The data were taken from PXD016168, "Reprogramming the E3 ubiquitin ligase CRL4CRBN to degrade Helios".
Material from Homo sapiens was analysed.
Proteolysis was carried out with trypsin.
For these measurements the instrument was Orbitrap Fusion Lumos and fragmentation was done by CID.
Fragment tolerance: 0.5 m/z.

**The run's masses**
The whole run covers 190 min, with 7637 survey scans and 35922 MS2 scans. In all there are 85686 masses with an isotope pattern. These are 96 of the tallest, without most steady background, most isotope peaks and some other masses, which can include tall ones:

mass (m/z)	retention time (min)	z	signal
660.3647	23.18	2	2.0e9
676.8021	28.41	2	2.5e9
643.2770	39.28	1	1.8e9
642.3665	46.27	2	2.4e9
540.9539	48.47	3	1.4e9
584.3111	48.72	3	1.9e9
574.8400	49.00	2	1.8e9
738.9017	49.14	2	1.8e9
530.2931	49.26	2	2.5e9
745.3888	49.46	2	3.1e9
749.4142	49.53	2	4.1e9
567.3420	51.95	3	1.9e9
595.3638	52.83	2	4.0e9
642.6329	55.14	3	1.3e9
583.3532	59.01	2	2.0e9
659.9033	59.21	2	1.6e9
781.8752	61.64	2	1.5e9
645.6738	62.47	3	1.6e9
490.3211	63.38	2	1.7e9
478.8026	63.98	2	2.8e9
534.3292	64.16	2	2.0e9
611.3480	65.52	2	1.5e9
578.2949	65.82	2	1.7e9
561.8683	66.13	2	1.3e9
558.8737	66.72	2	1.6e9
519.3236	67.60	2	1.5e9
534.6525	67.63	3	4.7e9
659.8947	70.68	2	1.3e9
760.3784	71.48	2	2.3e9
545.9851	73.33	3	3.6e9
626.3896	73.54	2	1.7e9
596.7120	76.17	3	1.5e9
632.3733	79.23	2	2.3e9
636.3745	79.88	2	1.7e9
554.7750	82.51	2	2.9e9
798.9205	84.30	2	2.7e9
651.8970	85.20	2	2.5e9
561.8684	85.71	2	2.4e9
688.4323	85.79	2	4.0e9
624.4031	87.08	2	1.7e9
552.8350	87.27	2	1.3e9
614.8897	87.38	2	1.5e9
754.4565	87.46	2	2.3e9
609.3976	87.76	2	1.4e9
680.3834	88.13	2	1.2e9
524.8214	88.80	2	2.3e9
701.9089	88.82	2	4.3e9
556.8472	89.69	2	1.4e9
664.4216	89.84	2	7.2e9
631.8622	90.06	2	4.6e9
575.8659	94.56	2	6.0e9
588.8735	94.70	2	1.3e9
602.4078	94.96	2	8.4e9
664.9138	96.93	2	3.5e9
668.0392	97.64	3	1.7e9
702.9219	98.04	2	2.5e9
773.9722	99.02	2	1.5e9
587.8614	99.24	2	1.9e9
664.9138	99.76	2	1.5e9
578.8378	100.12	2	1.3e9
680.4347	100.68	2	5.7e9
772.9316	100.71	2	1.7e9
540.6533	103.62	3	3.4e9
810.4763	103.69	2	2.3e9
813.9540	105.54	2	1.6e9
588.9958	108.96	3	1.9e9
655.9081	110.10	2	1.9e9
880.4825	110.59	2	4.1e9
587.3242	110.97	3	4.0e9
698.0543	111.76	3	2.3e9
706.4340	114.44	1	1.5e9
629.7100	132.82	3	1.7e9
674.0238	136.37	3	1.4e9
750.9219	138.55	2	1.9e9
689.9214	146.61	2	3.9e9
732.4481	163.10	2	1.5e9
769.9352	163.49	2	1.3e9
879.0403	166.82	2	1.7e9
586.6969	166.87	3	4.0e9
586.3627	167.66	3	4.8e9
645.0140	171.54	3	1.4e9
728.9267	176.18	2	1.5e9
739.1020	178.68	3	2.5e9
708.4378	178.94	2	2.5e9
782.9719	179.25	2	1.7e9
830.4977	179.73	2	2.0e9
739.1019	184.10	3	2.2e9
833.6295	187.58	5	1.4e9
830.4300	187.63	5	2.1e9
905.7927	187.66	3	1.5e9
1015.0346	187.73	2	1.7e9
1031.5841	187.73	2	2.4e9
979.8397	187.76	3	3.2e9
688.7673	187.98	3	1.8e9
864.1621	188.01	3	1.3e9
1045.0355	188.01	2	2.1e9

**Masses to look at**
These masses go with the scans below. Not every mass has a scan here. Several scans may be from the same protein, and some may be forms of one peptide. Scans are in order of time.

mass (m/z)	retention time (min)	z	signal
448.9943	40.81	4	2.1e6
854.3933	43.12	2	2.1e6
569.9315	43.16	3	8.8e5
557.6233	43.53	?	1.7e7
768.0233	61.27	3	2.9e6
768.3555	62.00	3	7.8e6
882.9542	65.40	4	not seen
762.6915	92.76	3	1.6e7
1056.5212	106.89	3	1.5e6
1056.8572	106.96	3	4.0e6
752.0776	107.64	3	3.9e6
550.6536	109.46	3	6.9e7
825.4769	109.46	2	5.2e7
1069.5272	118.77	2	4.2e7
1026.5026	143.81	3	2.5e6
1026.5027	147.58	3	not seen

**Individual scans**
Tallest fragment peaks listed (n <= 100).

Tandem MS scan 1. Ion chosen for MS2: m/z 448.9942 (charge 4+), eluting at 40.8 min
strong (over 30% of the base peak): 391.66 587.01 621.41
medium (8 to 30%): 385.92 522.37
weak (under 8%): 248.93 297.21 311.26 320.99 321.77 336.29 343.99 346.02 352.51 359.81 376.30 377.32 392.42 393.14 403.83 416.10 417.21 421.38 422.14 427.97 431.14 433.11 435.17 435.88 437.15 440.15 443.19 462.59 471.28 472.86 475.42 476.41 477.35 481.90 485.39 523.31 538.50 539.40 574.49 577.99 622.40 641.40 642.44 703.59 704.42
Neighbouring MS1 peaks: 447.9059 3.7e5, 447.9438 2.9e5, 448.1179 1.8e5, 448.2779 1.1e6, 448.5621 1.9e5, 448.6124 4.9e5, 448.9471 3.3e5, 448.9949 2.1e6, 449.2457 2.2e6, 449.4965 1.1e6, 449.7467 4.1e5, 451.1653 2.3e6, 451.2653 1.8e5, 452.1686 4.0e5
Best match: [TMT6plex]-YEVPLETPHVHSR
Estimated confidence: 0.95
From: Lysosomal alpha-glucosidase (GAA, P10253)
Annotated peaks:
- 385.92: y10-H2O³⁺ or y10-NH3³⁺
- 391.66: y10³⁺
- 393.14: b1
- 481.90: y8²⁺
- 522.37: b2
- 523.31: b2 iso1
- 538.50: y9²⁺
- 587.01: y10²⁺
- 621.41: b3
- 622.40: b3 iso1

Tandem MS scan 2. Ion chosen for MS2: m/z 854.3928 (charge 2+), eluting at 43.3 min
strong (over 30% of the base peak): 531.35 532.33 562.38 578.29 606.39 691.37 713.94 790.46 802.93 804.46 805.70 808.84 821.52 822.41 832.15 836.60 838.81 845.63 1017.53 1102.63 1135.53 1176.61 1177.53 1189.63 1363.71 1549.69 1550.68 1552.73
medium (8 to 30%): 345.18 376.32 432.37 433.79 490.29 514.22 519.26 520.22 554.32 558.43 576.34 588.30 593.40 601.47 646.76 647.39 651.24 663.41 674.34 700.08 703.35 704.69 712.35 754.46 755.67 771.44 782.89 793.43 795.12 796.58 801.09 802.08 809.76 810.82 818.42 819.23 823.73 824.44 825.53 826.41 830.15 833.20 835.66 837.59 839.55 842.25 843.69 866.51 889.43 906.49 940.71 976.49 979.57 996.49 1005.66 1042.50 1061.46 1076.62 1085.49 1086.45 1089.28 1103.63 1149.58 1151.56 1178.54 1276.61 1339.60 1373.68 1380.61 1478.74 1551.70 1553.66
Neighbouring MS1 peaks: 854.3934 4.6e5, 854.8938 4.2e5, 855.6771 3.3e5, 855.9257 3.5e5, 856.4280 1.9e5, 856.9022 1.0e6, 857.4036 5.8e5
Best match: [TMT6plex]-DSSSPWQC[Carbamidomethyl]PVC[Carbamidomethyl]R
Estimated confidence: 0.99
From: Zinc finger MYND domain-containing protein 11 (ZMYND11, Q15326)
Annotated peaks:
- 345.18: b1
- 432.37: b2
- 519.26: b3
- 531.35: y4
- 588.30: b4-H2O
- 606.39: b4
- 674.34: y5-NH3
- 691.37: y5
- 703.35: b5
- 845.63: precursor-H2O²⁺
- 889.43: b6
- 1005.66: y7
- 1017.53: b7
- 1102.63: y8
- 1103.63: y8 iso1
- 1149.58: a8
- 1189.63: y9
- 1276.61: y10
- 1363.71: y11
- 1373.68: b10

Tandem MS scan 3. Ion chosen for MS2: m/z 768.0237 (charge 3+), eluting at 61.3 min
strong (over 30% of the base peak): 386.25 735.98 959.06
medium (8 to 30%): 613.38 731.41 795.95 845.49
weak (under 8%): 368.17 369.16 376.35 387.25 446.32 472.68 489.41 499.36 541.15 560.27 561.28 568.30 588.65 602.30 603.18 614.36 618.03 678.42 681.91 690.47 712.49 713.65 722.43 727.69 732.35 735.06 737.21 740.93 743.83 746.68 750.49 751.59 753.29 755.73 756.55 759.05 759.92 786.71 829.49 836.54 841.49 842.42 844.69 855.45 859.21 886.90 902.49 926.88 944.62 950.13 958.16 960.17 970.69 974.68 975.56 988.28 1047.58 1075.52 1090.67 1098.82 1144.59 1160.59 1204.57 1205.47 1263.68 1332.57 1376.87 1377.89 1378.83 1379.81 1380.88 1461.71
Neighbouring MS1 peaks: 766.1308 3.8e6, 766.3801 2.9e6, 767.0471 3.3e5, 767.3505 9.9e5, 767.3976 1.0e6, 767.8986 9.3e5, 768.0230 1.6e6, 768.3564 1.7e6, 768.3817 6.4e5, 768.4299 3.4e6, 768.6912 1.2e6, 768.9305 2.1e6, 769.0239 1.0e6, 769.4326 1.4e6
Best match: [TMT6plex]-PEM[Oxidation]PEDMEQEEVNIPNR
Estimated confidence: 0.99
From: Isoform 2 of Methionine adenosyltransferase 2 subunit beta (MAT2B, Q9NZL9-2)
Annotated peaks:
- 386.25: y3
- 387.25: y3 iso1
- 499.36: y4
- 613.38: y5
- 712.49: y6
- 713.65: y6 iso1
- 731.41: b10²⁺
- 795.95: b11²⁺
- 829.49: b5
- 836.54: b12-H2O²⁺
- 841.49: y7
- 842.42: y7 iso1
- 845.49: b12²⁺
- 902.49: b13²⁺
- 944.62: b6
- 950.13: b14-H2O²⁺
- 959.06: b14²⁺
- 1075.52: b7
- 1204.57: b8
- 1205.47: b8 iso1
- 1332.57: b9

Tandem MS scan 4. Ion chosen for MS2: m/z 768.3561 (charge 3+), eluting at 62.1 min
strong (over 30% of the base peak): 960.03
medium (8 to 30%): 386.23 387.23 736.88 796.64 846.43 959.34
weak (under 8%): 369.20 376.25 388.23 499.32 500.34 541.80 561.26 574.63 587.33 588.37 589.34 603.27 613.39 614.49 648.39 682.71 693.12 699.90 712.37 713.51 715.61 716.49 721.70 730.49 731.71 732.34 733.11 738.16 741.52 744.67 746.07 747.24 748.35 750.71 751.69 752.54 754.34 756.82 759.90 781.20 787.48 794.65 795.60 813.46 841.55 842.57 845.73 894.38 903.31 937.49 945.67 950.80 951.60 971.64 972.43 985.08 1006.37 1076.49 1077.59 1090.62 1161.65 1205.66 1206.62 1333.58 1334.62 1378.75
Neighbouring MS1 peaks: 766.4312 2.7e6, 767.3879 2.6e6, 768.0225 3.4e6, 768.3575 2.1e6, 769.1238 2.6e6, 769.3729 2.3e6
Best match: [TMT6plex]-PEMPEDM[Oxidation]EQEEVNIPNR picked at isotope +1
Estimated confidence: 0.60
Not ruled out: [TMT6plex]-PEMPEDM[Oxidation]EQ[Deamidated]EEVNIPNR (0.30)
Either deamidation, or the instrument picked a heavier isotope.
From: Isoform 2 of Methionine adenosyltransferase 2 subunit beta (MAT2B, Q9NZL9-2)
Annotated peaks, assuming the first:
- 386.23: y3
- 499.32: y4
- 500.34: y4 iso1
- 587.33: b3
- 613.39: y5
- 712.37: y6
- 845.73: b12²⁺
- 959.34: b14²⁺

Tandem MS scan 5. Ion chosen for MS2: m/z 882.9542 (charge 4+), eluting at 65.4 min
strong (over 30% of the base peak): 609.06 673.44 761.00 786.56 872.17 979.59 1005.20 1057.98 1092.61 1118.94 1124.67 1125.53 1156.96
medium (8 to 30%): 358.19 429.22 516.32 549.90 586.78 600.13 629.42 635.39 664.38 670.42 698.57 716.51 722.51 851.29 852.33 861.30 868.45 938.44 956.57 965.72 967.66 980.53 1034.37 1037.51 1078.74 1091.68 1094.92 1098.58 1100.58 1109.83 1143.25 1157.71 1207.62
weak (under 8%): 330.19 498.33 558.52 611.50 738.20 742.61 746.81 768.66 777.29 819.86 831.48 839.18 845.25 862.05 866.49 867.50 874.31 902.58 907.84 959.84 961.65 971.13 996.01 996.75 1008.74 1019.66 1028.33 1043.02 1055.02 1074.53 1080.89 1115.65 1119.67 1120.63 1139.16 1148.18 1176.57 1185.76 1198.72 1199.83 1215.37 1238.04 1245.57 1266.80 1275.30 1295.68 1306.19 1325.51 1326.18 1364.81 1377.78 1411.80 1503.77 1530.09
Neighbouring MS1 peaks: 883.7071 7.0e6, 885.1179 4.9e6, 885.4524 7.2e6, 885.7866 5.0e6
Best match: [TMT6plex]-QASISYTGPTERPPNEPEETPVQRPSLYR
Estimated confidence: 0.99
From: Acylglycerol kinase, mitochondrial (AGK, Q53H12)
Annotated peaks:
- 330.19: a1
- 358.19: b1
- 429.22: b2
- 498.33: b3-H2O
- 516.32: b3
- 609.06: y10²⁺
- 629.42: b4
- 635.39: y5
- 670.42: y17³⁺
- 673.44: y11²⁺
- 716.51: b5
- 722.51: y18³⁺
- 761.00: b12²⁺
- 786.56: y13²⁺
- 851.29: y14²⁺
- 902.58: y7-NH3
- 956.57: y16²⁺
- 965.72: b24³⁺
- 967.66: y25³⁺
- 979.59: b16²⁺
- 1005.20: y17²⁺
- 1034.37: y27³⁺
- 1037.51: b8
- 1057.98: y28³⁺
- 1092.61: b18²⁺
- 1098.58: y9-NH3
- 1115.65: y9
- 1118.94: b28³⁺
- 1156.96: b19²⁺
- 1207.62: b20²⁺ or a10
- 1275.30: y22²⁺
- 1364.81: b11
- 1503.77: b12-NH3

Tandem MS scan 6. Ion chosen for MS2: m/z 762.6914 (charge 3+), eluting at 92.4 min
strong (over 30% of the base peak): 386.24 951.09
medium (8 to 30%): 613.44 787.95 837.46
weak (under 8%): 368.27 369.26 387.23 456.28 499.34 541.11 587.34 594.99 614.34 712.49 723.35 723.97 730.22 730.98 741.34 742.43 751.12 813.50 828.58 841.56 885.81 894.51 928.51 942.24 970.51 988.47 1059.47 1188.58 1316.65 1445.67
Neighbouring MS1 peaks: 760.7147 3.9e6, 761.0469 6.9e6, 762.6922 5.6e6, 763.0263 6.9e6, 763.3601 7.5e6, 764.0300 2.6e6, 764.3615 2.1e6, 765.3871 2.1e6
Relative to scan 3, this peptide measures about 16.00 Da lighter. The peaks in common include that scan's y3, y4, y5, y6 and y7. Shifted by that mass: scan 3's b5 to 813.50, b6 to 928.51, b7 to 1059.47, b8 to 1188.58, b9 to 1316.65.
Best match: [TMT6plex]-PEMPEDMEQEEVNIPNR
Estimated confidence: 0.99
From: Isoform 2 of Methionine adenosyltransferase 2 subunit beta (MAT2B, Q9NZL9-2)
Annotated peaks:
- 386.24: y3
- 387.23: y3 iso1
- 499.34: y4
- 587.34: b3
- 594.99: b8²⁺
- 613.44: y5
- 614.34: y5 iso1
- 712.49: y6
- 723.35: b10²⁺
- 787.95: b11²⁺
- 813.50: b5
- 837.46: b12²⁺
- 841.56: y7
- 894.51: b13²⁺
- 928.51: b6
- 942.24: b14-H2O²⁺
- 951.09: b14²⁺
- 970.51: y8
- 1059.47: b7
- 1188.58: b8
- 1316.65: b9
- 1445.67: b10

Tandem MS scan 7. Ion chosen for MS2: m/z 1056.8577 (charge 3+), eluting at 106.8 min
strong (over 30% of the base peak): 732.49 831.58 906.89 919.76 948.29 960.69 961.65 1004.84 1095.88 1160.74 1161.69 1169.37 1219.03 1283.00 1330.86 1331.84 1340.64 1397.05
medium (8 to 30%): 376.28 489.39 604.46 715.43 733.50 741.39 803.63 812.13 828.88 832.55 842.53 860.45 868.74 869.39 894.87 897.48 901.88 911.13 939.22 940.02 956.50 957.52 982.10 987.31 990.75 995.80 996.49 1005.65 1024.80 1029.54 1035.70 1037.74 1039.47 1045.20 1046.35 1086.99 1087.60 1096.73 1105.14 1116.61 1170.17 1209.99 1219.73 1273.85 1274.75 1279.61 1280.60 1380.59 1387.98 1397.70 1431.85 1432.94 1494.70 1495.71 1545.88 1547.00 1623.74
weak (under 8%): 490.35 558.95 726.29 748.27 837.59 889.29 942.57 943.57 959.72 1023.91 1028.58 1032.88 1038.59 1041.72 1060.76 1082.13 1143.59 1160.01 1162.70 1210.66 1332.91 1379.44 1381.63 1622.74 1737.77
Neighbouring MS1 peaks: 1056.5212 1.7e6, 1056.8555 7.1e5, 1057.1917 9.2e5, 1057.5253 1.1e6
Best match: [TMT6plex]-HNEMTNC[Carbamidomethyl]YTN[Deamidated]QNTGLTVEVQDLK[TMT6plex]
Estimated confidence: 0.60
Not ruled out: [TMT6plex]-HNEMTN[Deamidated]C[Carbamidomethyl]YTNQNTGLTVEVQDLK[TMT6plex] (0.10); [TMT6plex]-HNEMTNC[Carbamidomethyl]YTNQN[Deamidated]TGLTVEVQDLK[TMT6plex] (0.10); [TMT6plex]-HNEMTNC[Carbamidomethyl]YTNQ[Deamidated]NTGLTVEVQDLK[TMT6plex] (0.05)
From: Serine/threonine-protein kinase greatwall (MASTL, Q96GX5)
Annotated peaks, assuming the first:
- 376.28: y1
- 489.39: y2
- 490.35: y2 iso1
- 558.95: b7²⁺
- 604.46: y3
- 715.43: y4-NH3
- 732.49: y4
- 733.50: y4 iso1
- 741.39: b4
- 748.27: b10²⁺
- 803.63: b11-H2O²⁺
- 831.58: y5
- 832.55: y5 iso1
- 837.59: y13²⁺
- 842.53: b5
- 860.45: b12-H2O²⁺
- 869.39: b12²⁺
- 911.13: b13-H2O²⁺
- 919.76: b13²⁺
- 942.57: y6-H2O
- 943.57: y6-NH3
- 948.29: b14²⁺
- 956.50: b6
- 957.52: b6 iso1
- 960.69: y6
- 961.65: y6 iso1
- 1004.84: b15²⁺
- 1041.72: y7-H2O
- 1105.14: b17²⁺
- 1116.61: b7
- 1160.74: y8
- 1161.69: y8 iso1
- 1169.37: b18²⁺
- 1219.03: b19²⁺
- 1273.85: y9
- 1274.75: y9 iso1
- 1279.61: b8
- 1280.60: y20²⁺
- 1283.00: b20²⁺
- 1330.86: y10
- 1331.84: y10 iso1
- 1340.64: b21²⁺
- 1380.59: b9
- 1381.63: b9 iso1
- 1397.05: b22²⁺
- 1431.85: y11
- 1432.94: y11 iso1
- 1545.88: y12
- 1547.00: y12 iso1
- 1623.74: b11
- 1737.77: b12

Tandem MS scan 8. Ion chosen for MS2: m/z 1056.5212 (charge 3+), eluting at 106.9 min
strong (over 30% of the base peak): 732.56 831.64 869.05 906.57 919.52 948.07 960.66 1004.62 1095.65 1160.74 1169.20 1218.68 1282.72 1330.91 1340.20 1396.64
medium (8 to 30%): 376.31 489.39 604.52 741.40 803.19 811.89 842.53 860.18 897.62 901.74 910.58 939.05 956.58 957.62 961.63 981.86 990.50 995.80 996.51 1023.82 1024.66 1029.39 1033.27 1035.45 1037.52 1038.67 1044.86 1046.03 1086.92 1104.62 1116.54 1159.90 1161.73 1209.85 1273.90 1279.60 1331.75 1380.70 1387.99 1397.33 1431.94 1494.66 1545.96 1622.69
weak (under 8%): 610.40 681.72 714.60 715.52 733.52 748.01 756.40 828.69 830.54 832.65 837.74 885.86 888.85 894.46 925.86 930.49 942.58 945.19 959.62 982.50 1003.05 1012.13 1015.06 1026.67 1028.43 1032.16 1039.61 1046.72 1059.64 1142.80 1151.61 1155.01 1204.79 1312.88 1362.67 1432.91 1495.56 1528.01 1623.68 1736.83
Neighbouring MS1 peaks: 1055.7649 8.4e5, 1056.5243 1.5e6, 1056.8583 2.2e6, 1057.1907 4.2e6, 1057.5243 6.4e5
Best match: [TMT6plex]-HNEMTNC[Carbamidomethyl]YTNQNTGLTVEVQDLK[TMT6plex]
Estimated confidence: 0.99
From: Serine/threonine-protein kinase greatwall (MASTL, Q96GX5)
Annotated peaks:
- 376.31: y1
- 489.39: y2
- 604.52: y3
- 610.40: b3
- 714.60: y4-H2O
- 715.52: y4-NH3
- 732.56: y4
- 733.52: y4 iso1
- 741.40: b4
- 748.01: b10²⁺
- 803.19: b11-H2O²⁺
- 811.89: b11²⁺
- 828.69: y13-H2O²⁺
- 831.64: y5
- 832.65: y5 iso1
- 837.74: y13²⁺
- 842.53: b5
- 860.18: b12-H2O²⁺
- 869.05: b12²⁺
- 910.58: b13-H2O²⁺
- 919.52: b13²⁺
- 939.05: b14-H2O²⁺
- 942.58: y6-H2O
- 945.19: y15²⁺
- 948.07: b14²⁺
- 956.58: b6
- 957.62: b6 iso1
- 960.66: y6
- 961.63: y6 iso1
- 1004.62: b15²⁺
- 1026.67: y16²⁺
- 1059.64: y7
- 1095.65: b17-H2O²⁺
- 1104.62: b17²⁺
- 1116.54: b7
- 1142.80: y8-H2O
- 1160.74: y8
- 1161.73: y8 iso1
- 1169.20: b18²⁺
- 1209.85: b19-H2O²⁺
- 1218.68: b19²⁺
- 1273.90: y9
- 1279.60: b8
- 1282.72: b20²⁺
- 1312.88: y10-H2O
- 1330.91: y10
- 1331.75: y10 iso1
- 1340.20: b21²⁺
- 1362.67: b9-H2O
- 1380.70: b9
- 1396.64: b22²⁺
- 1431.94: y11
- 1432.91: y11 iso1
- 1494.66: b10
- 1495.56: b10 iso1
- 1528.01: y12-H2O
- 1545.96: y12
- 1622.69: b11
- 1623.68: b11 iso1
- 1736.83: b12

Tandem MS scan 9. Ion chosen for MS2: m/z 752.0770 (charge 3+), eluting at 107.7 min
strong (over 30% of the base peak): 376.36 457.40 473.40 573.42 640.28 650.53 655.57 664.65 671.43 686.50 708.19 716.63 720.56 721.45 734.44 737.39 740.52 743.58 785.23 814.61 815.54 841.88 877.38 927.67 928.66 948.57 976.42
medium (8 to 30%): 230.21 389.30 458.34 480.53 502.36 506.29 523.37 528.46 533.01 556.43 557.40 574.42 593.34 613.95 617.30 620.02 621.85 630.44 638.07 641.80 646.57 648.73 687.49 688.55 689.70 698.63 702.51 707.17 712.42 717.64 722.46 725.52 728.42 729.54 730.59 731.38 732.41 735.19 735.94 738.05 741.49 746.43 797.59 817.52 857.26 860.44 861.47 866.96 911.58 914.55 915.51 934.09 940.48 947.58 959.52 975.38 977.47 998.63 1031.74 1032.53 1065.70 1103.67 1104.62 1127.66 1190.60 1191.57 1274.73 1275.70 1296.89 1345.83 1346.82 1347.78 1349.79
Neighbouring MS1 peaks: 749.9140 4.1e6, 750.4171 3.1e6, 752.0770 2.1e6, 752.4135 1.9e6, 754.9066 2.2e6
Best match: [TMT6plex]-QQMENVGSSHIQLALTLR
Estimated confidence: 0.99
From: Proline-serine-threonine phosphatase-interacting protein 1 (PSTPIP1, O43586)
Annotated peaks:
- 389.30: y3
- 502.36: y4
- 533.01: y9²⁺
- 556.43: y5-NH3
- 573.42: y5
- 574.42: y5 iso1
- 617.30: b3
- 620.02: y11²⁺
- 648.73: y12²⁺
- 655.57: b10-H2O²⁺
- 664.65: b10²⁺
- 686.50: y6
- 728.42: b4-H2O
- 785.23: b12²⁺
- 797.59: y7-NH3
- 814.61: y7
- 815.54: y7 iso1
- 841.88: b13²⁺
- 860.44: b5
- 877.38: b14²⁺
- 927.67: y8
- 928.66: y8 iso1
- 959.52: b6
- 998.63: b7-H2O
- 1103.67: b8
- 1190.60: b9

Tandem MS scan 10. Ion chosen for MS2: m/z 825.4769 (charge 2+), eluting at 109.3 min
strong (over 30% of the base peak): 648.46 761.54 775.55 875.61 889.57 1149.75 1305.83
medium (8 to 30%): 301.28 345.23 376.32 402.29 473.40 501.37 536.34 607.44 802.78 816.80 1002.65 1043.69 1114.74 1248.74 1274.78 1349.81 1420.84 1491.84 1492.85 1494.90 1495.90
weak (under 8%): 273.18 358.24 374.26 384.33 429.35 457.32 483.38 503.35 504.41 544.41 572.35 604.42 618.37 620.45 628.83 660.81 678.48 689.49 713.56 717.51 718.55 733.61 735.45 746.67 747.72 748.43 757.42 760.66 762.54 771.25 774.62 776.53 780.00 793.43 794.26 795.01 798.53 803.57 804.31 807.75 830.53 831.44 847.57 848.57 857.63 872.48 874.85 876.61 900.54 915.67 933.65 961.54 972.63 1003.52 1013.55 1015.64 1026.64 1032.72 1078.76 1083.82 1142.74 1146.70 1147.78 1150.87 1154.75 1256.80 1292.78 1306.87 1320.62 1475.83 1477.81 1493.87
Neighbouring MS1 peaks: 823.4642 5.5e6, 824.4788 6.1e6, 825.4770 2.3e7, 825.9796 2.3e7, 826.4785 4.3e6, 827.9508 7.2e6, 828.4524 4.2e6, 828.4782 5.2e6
Best match: [TMT6plex]-ATVFLNPAAC[Carbamidomethyl]K[TMT6plex]
Estimated confidence: 0.99
From: Acylglycerol kinase, mitochondrial (AGK, Q53H12)
Annotated peaks:
- 301.28: b1
- 358.24: y1-H2O
- 374.26: a2
- 376.32: y1
- 384.33: b2-H2O
- 402.29: b2
- 473.40: a3
- 483.38: b3-H2O
- 501.37: b3
- 536.34: y2
- 607.44: y3
- 620.45: a4
- 648.46: b4
- 678.48: y4
- 733.61: a5
- 761.54: b5
- 762.54: b5 iso1
- 775.55: y5
- 776.53: y5 iso1
- 816.80: precursor-H2O²⁺
- 847.57: a6
- 872.48: y6-NH3
- 875.61: b6
- 876.61: b6 iso1
- 889.57: y6
- 972.63: b7
- 1002.65: y7
- 1003.52: y7 iso1
- 1043.69: b8
- 1114.74: b9
- 1149.75: y8
- 1150.87: y8 iso1
- 1248.74: y9
- 1274.78: b10
- 1349.81: y10

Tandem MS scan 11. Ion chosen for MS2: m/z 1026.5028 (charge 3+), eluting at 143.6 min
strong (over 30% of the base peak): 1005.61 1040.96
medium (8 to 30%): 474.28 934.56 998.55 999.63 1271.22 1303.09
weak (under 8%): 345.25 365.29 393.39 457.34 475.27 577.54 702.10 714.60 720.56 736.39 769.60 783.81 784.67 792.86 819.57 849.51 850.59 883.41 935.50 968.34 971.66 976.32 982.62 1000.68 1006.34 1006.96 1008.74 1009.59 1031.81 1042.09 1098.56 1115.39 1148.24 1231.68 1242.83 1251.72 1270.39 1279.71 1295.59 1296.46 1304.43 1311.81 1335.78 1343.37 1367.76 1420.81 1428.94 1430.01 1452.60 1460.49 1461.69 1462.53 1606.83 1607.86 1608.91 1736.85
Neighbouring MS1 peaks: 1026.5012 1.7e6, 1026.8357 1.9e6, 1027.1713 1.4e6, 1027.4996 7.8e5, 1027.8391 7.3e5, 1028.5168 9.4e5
Best match: [TMT6plex]-YM[Oxidation]MIVDPAISSSGPAGSYRPYDEGLR
Estimated confidence: 0.45
Not ruled out: [TMT6plex]-YMM[Oxidation]IVDPAISSSGPAGSYRPYDEGLR (0.40)
The site of the modification is ambiguous.
From: Lysosomal alpha-glucosidase (GAA, P10253)
Annotated peaks, assuming the first:
- 345.25: y3
- 474.28: y4
- 475.27: y4 iso1
- 849.51: y7
- 850.59: y7 iso1
- 998.55: b6
- 999.63: b6 iso1
- 1005.61: y8
- 1040.96: y20²⁺
- 1115.39: b19²⁺
- 1251.72: a9
- 1303.09: b22²⁺
- 1606.83: y15-H2O
- 1607.86: y15-NH3
- 1608.91: y15-NH3 iso1

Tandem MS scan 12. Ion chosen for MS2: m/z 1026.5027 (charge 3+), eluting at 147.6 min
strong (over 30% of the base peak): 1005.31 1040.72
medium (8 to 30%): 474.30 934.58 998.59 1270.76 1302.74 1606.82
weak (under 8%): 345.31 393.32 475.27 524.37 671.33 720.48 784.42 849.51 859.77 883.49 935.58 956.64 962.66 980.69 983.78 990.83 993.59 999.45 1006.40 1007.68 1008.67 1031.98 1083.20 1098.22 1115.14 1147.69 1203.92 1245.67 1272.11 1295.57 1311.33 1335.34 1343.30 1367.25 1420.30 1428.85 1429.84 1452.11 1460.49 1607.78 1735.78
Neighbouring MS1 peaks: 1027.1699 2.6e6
Best match: [TMT6plex]-YMM[Oxidation]IVDPAISSSGPAGSYRPYDEGLR
Estimated confidence: 0.70
Not ruled out: [TMT6plex]-YM[Oxidation]MIVDPAISSSGPAGSYRPYDEGLR (0.15)
The site of the modification is ambiguous.
From: Lysosomal alpha-glucosidase (GAA, P10253)
Annotated peaks, assuming the first:
- 393.32: b1
- 474.30: y4
- 475.27: y4 iso1
- 524.37: b2
- 849.51: y7
- 980.69: b6-H2O
- 998.59: b6
- 999.45: b6 iso1
- 1040.72: y20²⁺
- 1098.22: y21²⁺
- 1147.69: y22²⁺
- 1302.74: b22²⁺
- 1367.25: b23²⁺
- 1606.82: y15-H2O

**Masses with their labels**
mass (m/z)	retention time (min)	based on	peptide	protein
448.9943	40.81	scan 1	[TMT6plex]-YEVPLETPHVHSR	GAA
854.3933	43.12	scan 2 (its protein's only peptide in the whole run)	[TMT6plex]-DSSSPWQC[Carbamidomethyl]PVC[Carbamidomethyl]R	ZMYND11 (rests on one peptide)
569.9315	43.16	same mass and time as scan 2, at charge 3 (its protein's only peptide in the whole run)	[TMT6plex]-DSSSPWQC[Carbamidomethyl]PVC[Carbamidomethyl]R	ZMYND11 (rests on one peptide)
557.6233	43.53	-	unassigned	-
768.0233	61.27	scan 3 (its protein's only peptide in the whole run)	[TMT6plex]-PEM[Oxidation]PEDMEQEEVNIPNR	MAT2B (rests on one peptide)
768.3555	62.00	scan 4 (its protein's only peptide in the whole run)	[TMT6plex]-PEMPEDM[Oxidation]EQEEVNIPNR picked at isotope +1 (uncertain)	MAT2B (rests on one peptide)
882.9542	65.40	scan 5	[TMT6plex]-QASISYTGPTERPPNEPEETPVQRPSLYR	AGK
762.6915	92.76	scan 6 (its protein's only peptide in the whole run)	[TMT6plex]-PEMPEDMEQEEVNIPNR	MAT2B (rests on one peptide)
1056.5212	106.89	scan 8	[TMT6plex]-HNEMTNC[Carbamidomethyl]YTNQNTGLTVEVQDLK[TMT6plex]	MASTL
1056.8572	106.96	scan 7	[TMT6plex]-HNEMTNC[Carbamidomethyl]YTN[Deamidated]QNTGLTVEVQDLK[TMT6plex] (uncertain)	MASTL
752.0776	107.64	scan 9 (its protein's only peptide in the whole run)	[TMT6plex]-QQMENVGSSHIQLALTLR	PSTPIP1 (rests on one peptide)
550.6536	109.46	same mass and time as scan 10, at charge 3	[TMT6plex]-ATVFLNPAAC[Carbamidomethyl]K[TMT6plex]	AGK
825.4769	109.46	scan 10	[TMT6plex]-ATVFLNPAAC[Carbamidomethyl]K[TMT6plex]	AGK
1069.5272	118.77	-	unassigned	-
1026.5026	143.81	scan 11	[TMT6plex]-YM[Oxidation]MIVDPAISSSGPAGSYRPYDEGLR (site uncertain)	GAA
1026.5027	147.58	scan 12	[TMT6plex]-YMM[Oxidation]IVDPAISSSGPAGSYRPYDEGLR (site uncertain)	GAA

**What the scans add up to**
- Scans 1, 11 and 12: 2 peptides of Lysosomal alpha-glucosidase (GAA, P10253). These scans cover residues 191-203 and 438-463 of its 952 residues.
- Scans 5 and 10: 2 peptides of Acylglycerol kinase, mitochondrial (AGK, Q53H12). These scans cover residues 63-73 and 249-277 of its 422 residues.